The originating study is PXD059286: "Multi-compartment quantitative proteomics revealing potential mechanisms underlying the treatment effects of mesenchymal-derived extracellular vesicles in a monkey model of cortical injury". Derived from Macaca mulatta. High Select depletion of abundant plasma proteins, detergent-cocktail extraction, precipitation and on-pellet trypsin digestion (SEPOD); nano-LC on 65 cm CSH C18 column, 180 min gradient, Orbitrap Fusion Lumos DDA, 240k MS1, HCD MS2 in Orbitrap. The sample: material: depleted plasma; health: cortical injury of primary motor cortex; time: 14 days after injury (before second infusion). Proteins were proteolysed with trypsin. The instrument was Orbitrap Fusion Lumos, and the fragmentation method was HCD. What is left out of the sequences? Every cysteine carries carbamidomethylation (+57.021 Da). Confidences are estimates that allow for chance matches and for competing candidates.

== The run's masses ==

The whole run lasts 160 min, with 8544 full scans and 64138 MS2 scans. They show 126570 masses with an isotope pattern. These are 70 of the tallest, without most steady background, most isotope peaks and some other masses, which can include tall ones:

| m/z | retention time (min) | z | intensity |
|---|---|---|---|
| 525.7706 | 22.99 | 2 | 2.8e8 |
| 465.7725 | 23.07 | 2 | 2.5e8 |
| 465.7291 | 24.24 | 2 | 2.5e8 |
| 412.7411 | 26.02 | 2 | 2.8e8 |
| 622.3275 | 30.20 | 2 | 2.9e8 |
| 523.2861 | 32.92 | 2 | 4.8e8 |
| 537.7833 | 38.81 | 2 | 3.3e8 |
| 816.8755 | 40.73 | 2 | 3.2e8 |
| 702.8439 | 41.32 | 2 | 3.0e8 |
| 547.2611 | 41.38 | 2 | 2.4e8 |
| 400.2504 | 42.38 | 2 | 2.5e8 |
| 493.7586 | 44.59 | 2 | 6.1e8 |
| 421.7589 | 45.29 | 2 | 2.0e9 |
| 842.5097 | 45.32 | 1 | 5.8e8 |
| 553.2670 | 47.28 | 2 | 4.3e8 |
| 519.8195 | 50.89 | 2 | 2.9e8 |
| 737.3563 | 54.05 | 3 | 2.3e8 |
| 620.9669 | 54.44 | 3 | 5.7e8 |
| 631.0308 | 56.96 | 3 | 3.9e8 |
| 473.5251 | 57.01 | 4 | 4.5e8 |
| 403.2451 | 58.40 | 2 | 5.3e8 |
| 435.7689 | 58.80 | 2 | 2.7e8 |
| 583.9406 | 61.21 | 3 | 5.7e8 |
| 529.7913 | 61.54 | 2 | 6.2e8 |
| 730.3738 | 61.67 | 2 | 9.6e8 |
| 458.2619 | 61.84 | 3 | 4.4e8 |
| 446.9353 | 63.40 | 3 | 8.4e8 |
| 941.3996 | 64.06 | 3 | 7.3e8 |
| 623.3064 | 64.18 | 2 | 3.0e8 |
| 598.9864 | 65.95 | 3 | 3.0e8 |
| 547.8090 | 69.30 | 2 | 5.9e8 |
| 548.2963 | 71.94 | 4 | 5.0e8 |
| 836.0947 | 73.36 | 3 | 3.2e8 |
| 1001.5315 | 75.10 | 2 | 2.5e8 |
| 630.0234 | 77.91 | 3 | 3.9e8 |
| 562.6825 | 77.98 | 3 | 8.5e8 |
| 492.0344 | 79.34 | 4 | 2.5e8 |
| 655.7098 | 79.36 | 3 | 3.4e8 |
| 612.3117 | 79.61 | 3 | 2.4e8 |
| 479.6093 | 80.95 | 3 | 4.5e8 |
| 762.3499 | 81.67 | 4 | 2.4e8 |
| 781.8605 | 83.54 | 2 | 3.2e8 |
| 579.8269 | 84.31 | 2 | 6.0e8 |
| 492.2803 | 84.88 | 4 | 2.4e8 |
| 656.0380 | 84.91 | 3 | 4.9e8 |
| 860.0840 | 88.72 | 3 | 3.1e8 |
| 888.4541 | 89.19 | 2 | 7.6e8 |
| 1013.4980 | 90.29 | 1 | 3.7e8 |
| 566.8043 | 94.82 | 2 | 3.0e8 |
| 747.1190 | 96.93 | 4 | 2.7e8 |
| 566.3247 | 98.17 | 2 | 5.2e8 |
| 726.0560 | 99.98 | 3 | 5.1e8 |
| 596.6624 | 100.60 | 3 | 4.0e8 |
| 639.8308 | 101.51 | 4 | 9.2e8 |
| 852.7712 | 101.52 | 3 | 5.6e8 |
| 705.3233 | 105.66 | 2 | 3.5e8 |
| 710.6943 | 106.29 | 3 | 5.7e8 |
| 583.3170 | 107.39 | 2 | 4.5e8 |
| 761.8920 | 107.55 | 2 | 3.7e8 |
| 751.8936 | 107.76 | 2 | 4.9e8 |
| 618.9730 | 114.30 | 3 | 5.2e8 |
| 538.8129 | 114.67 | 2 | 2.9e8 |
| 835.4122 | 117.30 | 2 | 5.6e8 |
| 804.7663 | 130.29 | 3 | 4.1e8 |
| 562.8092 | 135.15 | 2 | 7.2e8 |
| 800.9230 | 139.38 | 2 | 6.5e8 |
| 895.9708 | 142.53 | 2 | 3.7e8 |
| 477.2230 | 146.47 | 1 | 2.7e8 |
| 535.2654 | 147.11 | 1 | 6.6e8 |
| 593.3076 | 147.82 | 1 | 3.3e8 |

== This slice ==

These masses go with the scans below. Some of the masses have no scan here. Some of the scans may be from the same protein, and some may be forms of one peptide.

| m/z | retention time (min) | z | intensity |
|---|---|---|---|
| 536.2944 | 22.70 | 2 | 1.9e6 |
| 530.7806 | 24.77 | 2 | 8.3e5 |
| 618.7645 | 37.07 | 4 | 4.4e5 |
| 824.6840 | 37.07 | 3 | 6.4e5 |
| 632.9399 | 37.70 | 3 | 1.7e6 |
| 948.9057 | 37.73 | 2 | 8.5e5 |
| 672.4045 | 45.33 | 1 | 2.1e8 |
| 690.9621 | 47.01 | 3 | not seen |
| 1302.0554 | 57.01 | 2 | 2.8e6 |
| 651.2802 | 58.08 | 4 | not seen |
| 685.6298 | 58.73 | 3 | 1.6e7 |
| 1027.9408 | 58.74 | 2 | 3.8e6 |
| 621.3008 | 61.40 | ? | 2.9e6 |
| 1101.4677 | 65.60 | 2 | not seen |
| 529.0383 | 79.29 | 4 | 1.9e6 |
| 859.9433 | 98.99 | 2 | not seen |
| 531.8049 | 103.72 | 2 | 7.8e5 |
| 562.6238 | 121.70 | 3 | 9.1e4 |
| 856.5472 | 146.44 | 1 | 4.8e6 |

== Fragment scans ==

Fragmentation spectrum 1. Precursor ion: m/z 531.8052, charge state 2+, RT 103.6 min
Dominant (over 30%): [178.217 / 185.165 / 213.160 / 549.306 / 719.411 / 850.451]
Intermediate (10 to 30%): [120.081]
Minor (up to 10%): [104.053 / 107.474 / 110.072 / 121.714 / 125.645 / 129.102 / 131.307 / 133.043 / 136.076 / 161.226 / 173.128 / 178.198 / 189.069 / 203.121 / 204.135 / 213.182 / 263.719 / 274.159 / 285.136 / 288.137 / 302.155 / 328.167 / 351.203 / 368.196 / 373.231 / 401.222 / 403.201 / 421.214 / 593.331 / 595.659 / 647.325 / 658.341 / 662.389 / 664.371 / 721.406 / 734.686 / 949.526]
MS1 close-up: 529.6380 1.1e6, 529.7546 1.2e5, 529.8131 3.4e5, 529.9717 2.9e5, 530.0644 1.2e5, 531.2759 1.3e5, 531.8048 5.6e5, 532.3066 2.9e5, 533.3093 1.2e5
First choice: LVMGIPTFGK
Confidence: very strong
Source protein: Chitinase-3-like protein 1 (EGK_01783, A0A8J8YDZ9)
Assignments:
185.165  a2
549.306  y5
850.451  y8
213.160  b2
719.411  y7
120.081  immonium F
351.203  y3
129.102  y1-H2O
662.389  y6
949.526  y9
302.155  MGI internal
401.222  b4
189.069  MG internal
403.201  PTFG internal
288.137  VMG internal
104.053  immonium M
204.135  y2

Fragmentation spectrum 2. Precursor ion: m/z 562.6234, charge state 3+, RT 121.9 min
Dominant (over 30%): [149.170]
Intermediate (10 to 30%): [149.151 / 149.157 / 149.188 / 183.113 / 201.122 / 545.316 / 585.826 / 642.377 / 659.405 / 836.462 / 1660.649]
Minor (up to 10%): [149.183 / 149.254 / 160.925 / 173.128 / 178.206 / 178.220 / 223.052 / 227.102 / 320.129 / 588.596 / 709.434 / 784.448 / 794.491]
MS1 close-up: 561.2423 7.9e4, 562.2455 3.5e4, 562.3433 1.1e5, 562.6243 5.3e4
First choice: EPPETQSWARRATR selected as M+1
Confidence: weak
Source protein: ATP-dependent 6-phosphofructokinase (PFKL, A0A5F8AMU1), if the peptide is right
Assignments:
659.405  y5
642.377  y5-NH3
227.102  b2

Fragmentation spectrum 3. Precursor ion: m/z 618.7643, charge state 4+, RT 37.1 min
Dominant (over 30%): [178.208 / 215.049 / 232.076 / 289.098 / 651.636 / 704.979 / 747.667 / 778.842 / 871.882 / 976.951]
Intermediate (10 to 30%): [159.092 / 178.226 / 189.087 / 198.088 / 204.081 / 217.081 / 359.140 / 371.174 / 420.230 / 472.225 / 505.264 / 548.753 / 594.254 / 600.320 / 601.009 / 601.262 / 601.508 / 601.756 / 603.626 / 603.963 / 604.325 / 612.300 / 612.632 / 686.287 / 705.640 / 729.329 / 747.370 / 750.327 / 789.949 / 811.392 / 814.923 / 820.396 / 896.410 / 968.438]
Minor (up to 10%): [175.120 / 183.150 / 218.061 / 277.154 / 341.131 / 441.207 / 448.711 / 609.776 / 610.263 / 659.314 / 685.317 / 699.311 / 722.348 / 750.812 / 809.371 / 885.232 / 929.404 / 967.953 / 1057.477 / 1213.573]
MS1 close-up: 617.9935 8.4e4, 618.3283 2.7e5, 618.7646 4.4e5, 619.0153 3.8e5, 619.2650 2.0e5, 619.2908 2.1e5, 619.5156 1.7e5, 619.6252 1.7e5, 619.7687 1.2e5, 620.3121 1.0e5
First choice: ACGACPLWGKCDAESSKCVCR
Confidence: very strong
Source protein: Complement component C7 (C7, A0A1D5Q0A8)
Assignments:
976.951  y16++
747.667  y19+++
871.882  y14++
778.842  y13++
651.636  y16+++
289.098  b3
232.076  b2
704.979  y17+++
601.508  y20++++ 13C2
601.009  y20++++
204.081  a2
594.254  y4
601.262  y20++++ 13C
217.081  ES internal
189.087  ES-CO internal
686.287  y11++
548.753  y9++
159.092  immonium W
896.410  y7
601.756  y20++++ 13C3
750.327  y12++
968.438  y16-NH3++
175.120  y1
967.953  y16-H2O++
448.711  y7++
218.061  CG internal
722.348  y5

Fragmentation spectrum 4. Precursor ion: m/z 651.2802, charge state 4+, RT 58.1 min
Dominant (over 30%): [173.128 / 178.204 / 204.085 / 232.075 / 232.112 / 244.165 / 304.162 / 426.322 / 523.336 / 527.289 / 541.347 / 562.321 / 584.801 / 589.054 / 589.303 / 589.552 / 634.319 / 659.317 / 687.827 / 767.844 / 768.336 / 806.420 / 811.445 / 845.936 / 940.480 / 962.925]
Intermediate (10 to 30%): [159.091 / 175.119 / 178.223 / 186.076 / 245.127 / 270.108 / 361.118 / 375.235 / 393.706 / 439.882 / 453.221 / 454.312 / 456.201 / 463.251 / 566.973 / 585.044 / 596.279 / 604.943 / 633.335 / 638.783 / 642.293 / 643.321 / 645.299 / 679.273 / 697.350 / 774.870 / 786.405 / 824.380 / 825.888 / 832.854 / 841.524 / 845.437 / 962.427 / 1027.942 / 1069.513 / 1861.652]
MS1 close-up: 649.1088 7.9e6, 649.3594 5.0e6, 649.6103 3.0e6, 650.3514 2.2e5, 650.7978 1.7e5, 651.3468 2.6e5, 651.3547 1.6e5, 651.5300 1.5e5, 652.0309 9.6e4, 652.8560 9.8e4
First choice: CVCKMPYECGPSLDVCARDER
Confidence: strong
Source protein: Complement component C7 (C7, A0A1D5Q0A8)
Assignments:
304.162  y2
687.827  y12++
232.112  a2
659.317  y11++
962.925  y16++ 13C
767.844  y13++
962.427  y16++
453.221  y7++
175.119  y1
679.273  b5
1027.942  y17++
439.882  y11+++

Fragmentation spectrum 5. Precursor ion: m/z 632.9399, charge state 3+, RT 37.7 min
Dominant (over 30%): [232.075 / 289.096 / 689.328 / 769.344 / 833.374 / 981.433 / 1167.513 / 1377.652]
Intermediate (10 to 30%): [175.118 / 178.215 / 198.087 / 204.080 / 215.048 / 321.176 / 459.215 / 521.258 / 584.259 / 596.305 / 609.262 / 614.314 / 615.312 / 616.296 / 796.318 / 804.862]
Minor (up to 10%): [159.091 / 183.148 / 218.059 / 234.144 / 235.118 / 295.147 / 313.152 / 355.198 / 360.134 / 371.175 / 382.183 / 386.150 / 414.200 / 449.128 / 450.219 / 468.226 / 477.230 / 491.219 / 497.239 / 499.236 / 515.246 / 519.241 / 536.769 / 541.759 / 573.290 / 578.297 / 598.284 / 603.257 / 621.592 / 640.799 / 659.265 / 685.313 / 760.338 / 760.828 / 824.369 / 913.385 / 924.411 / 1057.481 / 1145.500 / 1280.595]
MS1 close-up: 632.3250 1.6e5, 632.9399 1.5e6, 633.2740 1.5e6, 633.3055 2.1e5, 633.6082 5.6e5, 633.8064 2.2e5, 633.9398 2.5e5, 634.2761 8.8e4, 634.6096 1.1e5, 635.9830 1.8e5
Against scan 3, the neutral mass is about 575.23 Da lighter. Shared peaks include that scan's b2 and b3. Shifted by that mass, divided by the ion's charge: scan 3's y7 to 321.176 (y3 here), y13++ to 491.219 (y9++ here), y14++ to 584.259 (y10++ here), y16++ to 689.328 (y12++ here).
First choice: ACGACPLWGKCDAESSK
Confidence: very strong
Source protein: Complement component C7 (C7, A0A1D5Q0A8)
Assignments:
833.374  y15++
689.328  y12++
981.433  y9
289.096  b3
232.075  b2
1167.513  y10
769.344  y13++
1377.652  y12
204.080  a2
609.262  y16+++
796.318  y7
584.259  y10++
321.176  y3
804.862  y14++
521.258  y5
371.175  CPL internal
159.091  immonium W
234.144  y2
491.219  y9++
924.411  y8
1280.595  y11
913.385  y16++
218.059  CG internal
640.799  y11++
824.369  y15-H2O++
449.128  CGAC internal
386.150  GACP internal
360.134  b4
760.828  y13-NH3++
760.338  y13-H2O++
450.219  y4

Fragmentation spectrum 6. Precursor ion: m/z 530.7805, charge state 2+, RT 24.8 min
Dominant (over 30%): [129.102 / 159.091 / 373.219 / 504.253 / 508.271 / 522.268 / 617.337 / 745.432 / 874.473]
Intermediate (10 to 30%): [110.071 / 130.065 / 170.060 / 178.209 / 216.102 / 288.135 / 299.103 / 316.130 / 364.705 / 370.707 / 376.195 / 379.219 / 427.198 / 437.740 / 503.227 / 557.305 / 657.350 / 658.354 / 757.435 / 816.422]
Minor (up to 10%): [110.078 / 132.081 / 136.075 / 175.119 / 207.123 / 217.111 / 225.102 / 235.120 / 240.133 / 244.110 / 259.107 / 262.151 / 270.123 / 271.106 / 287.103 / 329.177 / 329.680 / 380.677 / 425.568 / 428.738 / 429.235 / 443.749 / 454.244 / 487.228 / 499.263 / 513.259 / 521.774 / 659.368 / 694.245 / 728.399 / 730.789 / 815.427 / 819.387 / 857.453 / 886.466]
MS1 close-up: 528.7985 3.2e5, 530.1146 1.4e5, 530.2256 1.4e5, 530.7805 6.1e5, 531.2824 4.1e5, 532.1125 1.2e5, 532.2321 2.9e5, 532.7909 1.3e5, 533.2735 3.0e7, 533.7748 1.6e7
First choice: WEKLQNSR
Confidence: very strong
Source protein: Complement component C7 (C7, A0A1D5Q0A8)
Assignments:
617.337  y5
745.432  y6
373.219  y6++
504.253  y4
874.473  y7
159.091  immonium W
522.268  precursor-NH3++
316.130  b2
288.135  a2
376.195  y3
427.198  b3-NH3
364.705  y6-NH3++
437.740  y7++
557.305  b4
175.119  y1
428.738  y7-H2O++
262.151  y2
728.399  y6-NH3
487.228  y4-NH3
521.774  precursor-H2O++
857.453  y7-NH3

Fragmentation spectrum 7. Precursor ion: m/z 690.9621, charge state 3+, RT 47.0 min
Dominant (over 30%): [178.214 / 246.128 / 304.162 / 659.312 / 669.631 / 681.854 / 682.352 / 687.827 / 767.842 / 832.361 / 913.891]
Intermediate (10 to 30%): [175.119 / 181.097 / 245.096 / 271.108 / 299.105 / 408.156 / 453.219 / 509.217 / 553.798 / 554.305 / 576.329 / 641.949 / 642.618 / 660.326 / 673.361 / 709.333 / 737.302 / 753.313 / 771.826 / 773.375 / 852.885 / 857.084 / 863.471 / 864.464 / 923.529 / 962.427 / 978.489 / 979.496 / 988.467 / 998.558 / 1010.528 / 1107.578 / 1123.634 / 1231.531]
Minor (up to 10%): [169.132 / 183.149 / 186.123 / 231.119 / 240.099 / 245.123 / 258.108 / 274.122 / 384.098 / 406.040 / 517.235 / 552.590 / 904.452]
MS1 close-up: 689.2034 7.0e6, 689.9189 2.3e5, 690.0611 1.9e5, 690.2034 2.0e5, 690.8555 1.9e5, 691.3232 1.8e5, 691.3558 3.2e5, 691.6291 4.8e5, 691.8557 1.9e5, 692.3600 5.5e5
Relative to scan 4, this peptide measures about 531.23 Da lighter. The peaks in common include scan 4's y1, y2, y7++, y11++, y12++, y13++ and y16++.
First choice: M(ox)PYECGPSLDVCARDER
Confidence: very strong
Source protein: Complement component C7 (C7, A0A1D5Q0A8)
Assignments:
304.162  y2
767.842  y13++
687.827  y12++
832.361  y14++
669.631  precursor-CH4SO+++
913.891  y15++
659.312  y11++
175.119  y1
962.427  y16++
453.219  y7++
245.096  b2
181.097  b2-CH4SO
408.156  b3
641.949  y16+++

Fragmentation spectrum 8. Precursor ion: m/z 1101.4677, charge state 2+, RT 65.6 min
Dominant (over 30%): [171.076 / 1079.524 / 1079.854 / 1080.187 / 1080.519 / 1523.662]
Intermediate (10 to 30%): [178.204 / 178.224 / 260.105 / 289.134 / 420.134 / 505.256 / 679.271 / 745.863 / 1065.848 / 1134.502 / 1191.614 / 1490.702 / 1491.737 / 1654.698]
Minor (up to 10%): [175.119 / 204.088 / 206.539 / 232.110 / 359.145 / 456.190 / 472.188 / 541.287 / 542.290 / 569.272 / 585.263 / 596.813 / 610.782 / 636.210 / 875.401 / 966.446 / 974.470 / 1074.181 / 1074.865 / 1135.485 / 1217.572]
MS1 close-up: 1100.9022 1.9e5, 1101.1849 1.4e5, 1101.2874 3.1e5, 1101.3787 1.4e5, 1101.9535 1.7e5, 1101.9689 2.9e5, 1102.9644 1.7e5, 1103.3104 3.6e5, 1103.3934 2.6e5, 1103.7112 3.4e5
First choice: CVCKMPYECGPSLDVCAR
Confidence: strong
Source protein: Complement component C7 (C7, A0A1D5Q0A8)
Assignments:
1523.662  y13
679.271  b5
1654.698  y14
420.134  b3
505.256  y4
1134.502  y10
260.105  b2
974.470  y9
232.110  a2
175.119  y1

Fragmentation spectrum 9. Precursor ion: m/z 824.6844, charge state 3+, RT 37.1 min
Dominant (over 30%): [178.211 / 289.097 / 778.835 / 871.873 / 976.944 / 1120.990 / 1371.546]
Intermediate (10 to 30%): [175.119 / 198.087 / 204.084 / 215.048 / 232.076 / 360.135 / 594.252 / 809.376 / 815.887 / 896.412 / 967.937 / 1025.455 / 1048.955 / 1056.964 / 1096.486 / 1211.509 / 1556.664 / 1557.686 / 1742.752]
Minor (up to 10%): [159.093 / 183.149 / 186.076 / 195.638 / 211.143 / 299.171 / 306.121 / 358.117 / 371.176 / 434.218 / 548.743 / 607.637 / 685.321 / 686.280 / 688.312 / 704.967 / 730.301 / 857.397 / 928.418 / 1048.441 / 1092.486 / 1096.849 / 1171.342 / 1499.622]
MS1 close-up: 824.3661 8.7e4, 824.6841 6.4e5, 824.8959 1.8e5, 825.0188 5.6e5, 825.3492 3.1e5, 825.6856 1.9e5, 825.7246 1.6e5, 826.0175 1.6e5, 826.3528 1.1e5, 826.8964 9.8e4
Same neutral mass as scan 3, at another charge and at about the same time. Recurring here: that scan's y1, y4, y7, y9++, y11++, y13++, y14++ and y16++.
First choice: ACGACPLWGKCDAESSKCVCR
Confidence: very strong
Source protein: Complement component C7 (C7, A0A1D5Q0A8)
Assignments:
976.944  y16++
289.097  b3
871.873  y14++
1371.546  y11
778.835  y13++
1120.990  y19++
1556.664  y13
896.412  y7
1056.964  y17++
232.076  b2
1096.486  y9
1025.455  y8
594.252  y4
360.135  b4
175.119  y1
1211.509  y10
204.084  a2
809.376  y6
1742.752  y14
967.937  y16-H2O++
211.143  PL internal
434.218  y3
928.418  y15++
686.280  y11++
1048.441  y17-NH3++
548.743  y9++
183.149  PL-CO internal
730.301  b7
1499.622  y12
371.176  CPL internal
1092.486  y18++
159.093  immonium W

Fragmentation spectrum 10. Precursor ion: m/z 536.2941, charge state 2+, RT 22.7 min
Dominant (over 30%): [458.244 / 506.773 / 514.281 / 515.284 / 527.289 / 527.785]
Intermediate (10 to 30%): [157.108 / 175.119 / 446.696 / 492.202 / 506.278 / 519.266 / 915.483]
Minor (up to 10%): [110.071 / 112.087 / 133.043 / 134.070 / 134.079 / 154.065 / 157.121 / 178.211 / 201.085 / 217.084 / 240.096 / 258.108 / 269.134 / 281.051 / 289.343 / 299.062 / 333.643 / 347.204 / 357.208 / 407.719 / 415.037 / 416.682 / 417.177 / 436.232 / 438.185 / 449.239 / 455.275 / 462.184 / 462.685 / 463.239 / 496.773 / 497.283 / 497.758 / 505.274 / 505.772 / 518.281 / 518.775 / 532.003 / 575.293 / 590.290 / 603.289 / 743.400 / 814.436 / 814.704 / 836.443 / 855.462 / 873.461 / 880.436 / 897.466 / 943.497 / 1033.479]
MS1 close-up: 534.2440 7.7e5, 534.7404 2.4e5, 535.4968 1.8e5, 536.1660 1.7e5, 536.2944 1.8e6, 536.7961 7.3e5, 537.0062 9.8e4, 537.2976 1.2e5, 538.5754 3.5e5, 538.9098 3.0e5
First choice: RTAERWPR
Confidence: very strong
Source protein: ATP-dependent 6-phosphofructokinase (PFKL, A0A5F8AMU1)
Assignments:
527.785  precursor-NH3++
458.244  b4
527.289  precursor-H2O++
175.119  y1
915.483  y7
157.108  y1-H2O
449.239  b7++
897.466  b7
814.436  y6
407.719  y6++
201.085  AE internal
880.436  b7-NH3
112.087  immonium R-NH3
743.400  y5

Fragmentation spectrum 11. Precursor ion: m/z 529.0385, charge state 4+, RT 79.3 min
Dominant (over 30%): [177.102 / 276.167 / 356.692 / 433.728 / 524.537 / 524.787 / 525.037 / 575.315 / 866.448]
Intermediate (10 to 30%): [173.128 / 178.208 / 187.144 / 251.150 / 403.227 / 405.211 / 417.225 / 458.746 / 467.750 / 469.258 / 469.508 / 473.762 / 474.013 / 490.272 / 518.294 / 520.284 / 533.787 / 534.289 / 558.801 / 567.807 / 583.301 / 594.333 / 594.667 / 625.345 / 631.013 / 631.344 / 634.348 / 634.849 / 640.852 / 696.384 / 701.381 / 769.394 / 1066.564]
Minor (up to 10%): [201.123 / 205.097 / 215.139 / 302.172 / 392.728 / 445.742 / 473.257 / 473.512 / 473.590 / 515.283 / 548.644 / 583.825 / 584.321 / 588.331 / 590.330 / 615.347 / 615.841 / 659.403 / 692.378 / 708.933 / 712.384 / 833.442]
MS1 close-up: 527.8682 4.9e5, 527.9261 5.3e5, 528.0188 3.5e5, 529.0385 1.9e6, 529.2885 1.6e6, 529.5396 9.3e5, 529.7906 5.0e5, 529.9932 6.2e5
First choice: GFQHLLHTISLPGHGLETR
Confidence: very strong
Source protein: Serpin family A member 4 (SERPINA4, A0A5F7ZU91)
Assignments:
575.315  y5
866.448  y8
433.728  y8++
177.102  a2
524.787  precursor-NH3++++
356.692  y6++
276.167  y2
525.037  precursor-NH3++++ 13C
524.537  precursor-H2O++++
417.225  b7++
769.394  y7
467.750  b8++
594.667  y16+++ 13C
187.144  TI-CO internal
696.384  b6
1066.564  y10
533.787  y10++
173.128  IS-CO internal
518.294  y4
583.301  b5
251.150  HL internal
458.746  b8-H2O++
405.211  y3
567.807  b10++
594.333  y16+++
701.381  b13++
558.801  b10-H2O++
640.852  y12++
490.272  y9++
205.097  b2
590.330  y11++
615.347  b11-H2O++
201.123  IS internal
473.590  y13+++ 13C
692.378  b13-H2O++
473.257  y13+++
215.139  TI internal
302.172  TIS internal
515.283  b9-H2O++
548.644  y15+++
833.442  b7
615.841  b11-NH3++

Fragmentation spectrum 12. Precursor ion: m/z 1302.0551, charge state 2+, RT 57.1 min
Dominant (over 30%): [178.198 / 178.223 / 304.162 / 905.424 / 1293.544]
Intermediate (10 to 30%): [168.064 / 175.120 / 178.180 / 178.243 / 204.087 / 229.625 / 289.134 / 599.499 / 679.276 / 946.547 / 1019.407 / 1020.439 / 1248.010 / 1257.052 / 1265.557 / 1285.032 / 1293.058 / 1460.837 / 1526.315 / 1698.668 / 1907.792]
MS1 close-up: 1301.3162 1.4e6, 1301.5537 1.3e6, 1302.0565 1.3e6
First choice: CVCKMPYECGPSLDVCARDER selected as M+1
Confidence: strong
Source protein: Complement component C7 (C7, A0A1D5Q0A8)
Assignments:
304.162  y2
905.424  y7
679.276  b5
1293.058  precursor-NH3++
175.120  y1
1020.439  y8
1019.407  y17-NH3++

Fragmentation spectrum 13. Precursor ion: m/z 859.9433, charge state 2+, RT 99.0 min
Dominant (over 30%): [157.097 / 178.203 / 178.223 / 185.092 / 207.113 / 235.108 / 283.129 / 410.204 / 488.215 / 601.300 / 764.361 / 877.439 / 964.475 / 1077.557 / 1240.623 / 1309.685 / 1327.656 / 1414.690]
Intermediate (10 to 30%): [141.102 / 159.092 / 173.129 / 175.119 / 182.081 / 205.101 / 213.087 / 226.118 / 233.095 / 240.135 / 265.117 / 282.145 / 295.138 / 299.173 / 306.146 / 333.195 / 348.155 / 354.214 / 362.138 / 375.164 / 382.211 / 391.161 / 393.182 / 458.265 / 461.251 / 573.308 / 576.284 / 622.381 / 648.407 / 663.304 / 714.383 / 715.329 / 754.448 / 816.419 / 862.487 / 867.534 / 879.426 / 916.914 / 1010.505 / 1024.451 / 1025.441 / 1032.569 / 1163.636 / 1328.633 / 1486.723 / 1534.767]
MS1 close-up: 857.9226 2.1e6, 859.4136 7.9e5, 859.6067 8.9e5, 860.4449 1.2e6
First choice: no reliable match
Some peaks fit a peptide that may have been co-isolated: YAASSYLSLTSDQWK (2+, m/z 860.41): b2 235.108, b3 306.146, y2 333.195, y3 461.251, y6 764.361, y7 877.439, y8 964.475, y9 1077.557, y10 1240.623, y11 1327.656, y12 1414.690

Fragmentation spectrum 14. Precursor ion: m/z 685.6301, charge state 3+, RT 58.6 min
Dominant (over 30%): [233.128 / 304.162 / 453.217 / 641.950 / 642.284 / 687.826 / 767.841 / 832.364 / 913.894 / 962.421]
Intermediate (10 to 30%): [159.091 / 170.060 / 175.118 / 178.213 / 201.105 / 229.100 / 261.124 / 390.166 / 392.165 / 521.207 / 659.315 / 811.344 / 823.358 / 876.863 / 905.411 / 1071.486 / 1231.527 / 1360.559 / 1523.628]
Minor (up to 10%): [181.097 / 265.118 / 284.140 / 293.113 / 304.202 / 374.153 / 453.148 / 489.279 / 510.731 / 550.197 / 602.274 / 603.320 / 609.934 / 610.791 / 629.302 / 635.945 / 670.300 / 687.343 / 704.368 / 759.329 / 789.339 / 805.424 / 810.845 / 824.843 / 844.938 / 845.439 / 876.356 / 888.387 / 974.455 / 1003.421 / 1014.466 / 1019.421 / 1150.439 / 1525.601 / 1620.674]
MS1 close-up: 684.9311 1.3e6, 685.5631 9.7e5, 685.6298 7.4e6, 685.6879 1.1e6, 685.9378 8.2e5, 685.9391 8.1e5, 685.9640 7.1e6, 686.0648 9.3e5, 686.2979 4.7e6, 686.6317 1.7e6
Compared with scan 7, this peptide measures about 16.00 Da lighter. Shared peaks include that scan's y7++, y11++, y12++, y13++, y14++, y15++, y16++ and y16+++. Shifted by that mass: that scan's b2 to 229.100, b3 to 392.165.
First choice: MPYECGPSLDVCARDER
Confidence: very strong
Source protein: Complement component C7 (C7, A0A1D5Q0A8)
Assignments:
304.162  y2
832.364  y14++
767.841  y13++
913.894  y15++
642.284  y16+++ 13C
687.826  y12++
641.950  y16+++
962.421  y16++
233.128  PY-CO internal
453.217  y7++
392.165  b3
659.315  y11++
390.166  PYE internal
175.118  y1
261.124  PY internal
201.105  a2
823.358  y14-H2O++
521.207  b4
229.100  b2
876.863  b15++ 13C
876.356  b15++
759.329  y13-NH3++
265.118  YE-CO internal
789.339  y6-NH3
602.274  y10-NH3++
550.197  PYEC internal
1003.421  y8-NH3
293.113  YE internal
453.148  YEC internal
510.731  y8++
374.153  b3-H2O
629.302  y5-NH3
610.791  y10++

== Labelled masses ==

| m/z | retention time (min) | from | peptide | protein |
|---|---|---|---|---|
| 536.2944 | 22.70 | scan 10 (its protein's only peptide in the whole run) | RTAERWPR | PFKL (rests on one peptide) |
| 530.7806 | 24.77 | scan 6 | WEKLQNSR | Complement component C7 (A0A1D5Q0A8) |
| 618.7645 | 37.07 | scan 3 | ACGACPLWGKCDAESSKCVCR | Complement component C7 (A0A1D5Q0A8) |
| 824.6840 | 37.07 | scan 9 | ACGACPLWGKCDAESSKCVCR | Complement component C7 (A0A1D5Q0A8) |
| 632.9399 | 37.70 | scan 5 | ACGACPLWGKCDAESSK | Complement component C7 (A0A1D5Q0A8) |
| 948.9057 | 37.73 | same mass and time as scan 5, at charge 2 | ACGACPLWGKCDAESSK | Complement component C7 (A0A1D5Q0A8) |
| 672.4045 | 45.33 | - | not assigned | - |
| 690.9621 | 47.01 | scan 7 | M(ox)PYECGPSLDVCARDER | Complement component C7 (A0A1D5Q0A8) |
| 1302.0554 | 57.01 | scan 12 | CVCKMPYECGPSLDVCARDER selected as M+1 | Complement component C7 (A0A1D5Q0A8) |
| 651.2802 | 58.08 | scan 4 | CVCKMPYECGPSLDVCARDER | Complement component C7 (A0A1D5Q0A8) |
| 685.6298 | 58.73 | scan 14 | MPYECGPSLDVCARDER | Complement component C7 (A0A1D5Q0A8) |
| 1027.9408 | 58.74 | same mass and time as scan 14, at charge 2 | MPYECGPSLDVCARDER | Complement component C7 (A0A1D5Q0A8) |
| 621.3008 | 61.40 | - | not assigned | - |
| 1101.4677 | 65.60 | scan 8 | CVCKMPYECGPSLDVCAR | Complement component C7 (A0A1D5Q0A8) |
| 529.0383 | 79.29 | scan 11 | GFQHLLHTISLPGHGLETR | SERPINA4 |
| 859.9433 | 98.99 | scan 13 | not assigned | - |
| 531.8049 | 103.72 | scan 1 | LVMGIPTFGK | Chitinase-3-like protein 1 (A0A8J8YDZ9) |
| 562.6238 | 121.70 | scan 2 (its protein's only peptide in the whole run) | EPPETQSWARRATR selected as M+1 (uncertain) | PFKL, if the peptide is right (rests on one peptide) |
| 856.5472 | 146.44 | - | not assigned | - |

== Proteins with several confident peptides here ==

- Scans 3, 4, 5, 6, 7, 8, 9, 12 and 14: 6 peptides of Complement component C7 (C7, A0A1D5Q0A8). These scans cover residues 717-745 and 784-804 of its 855 residues.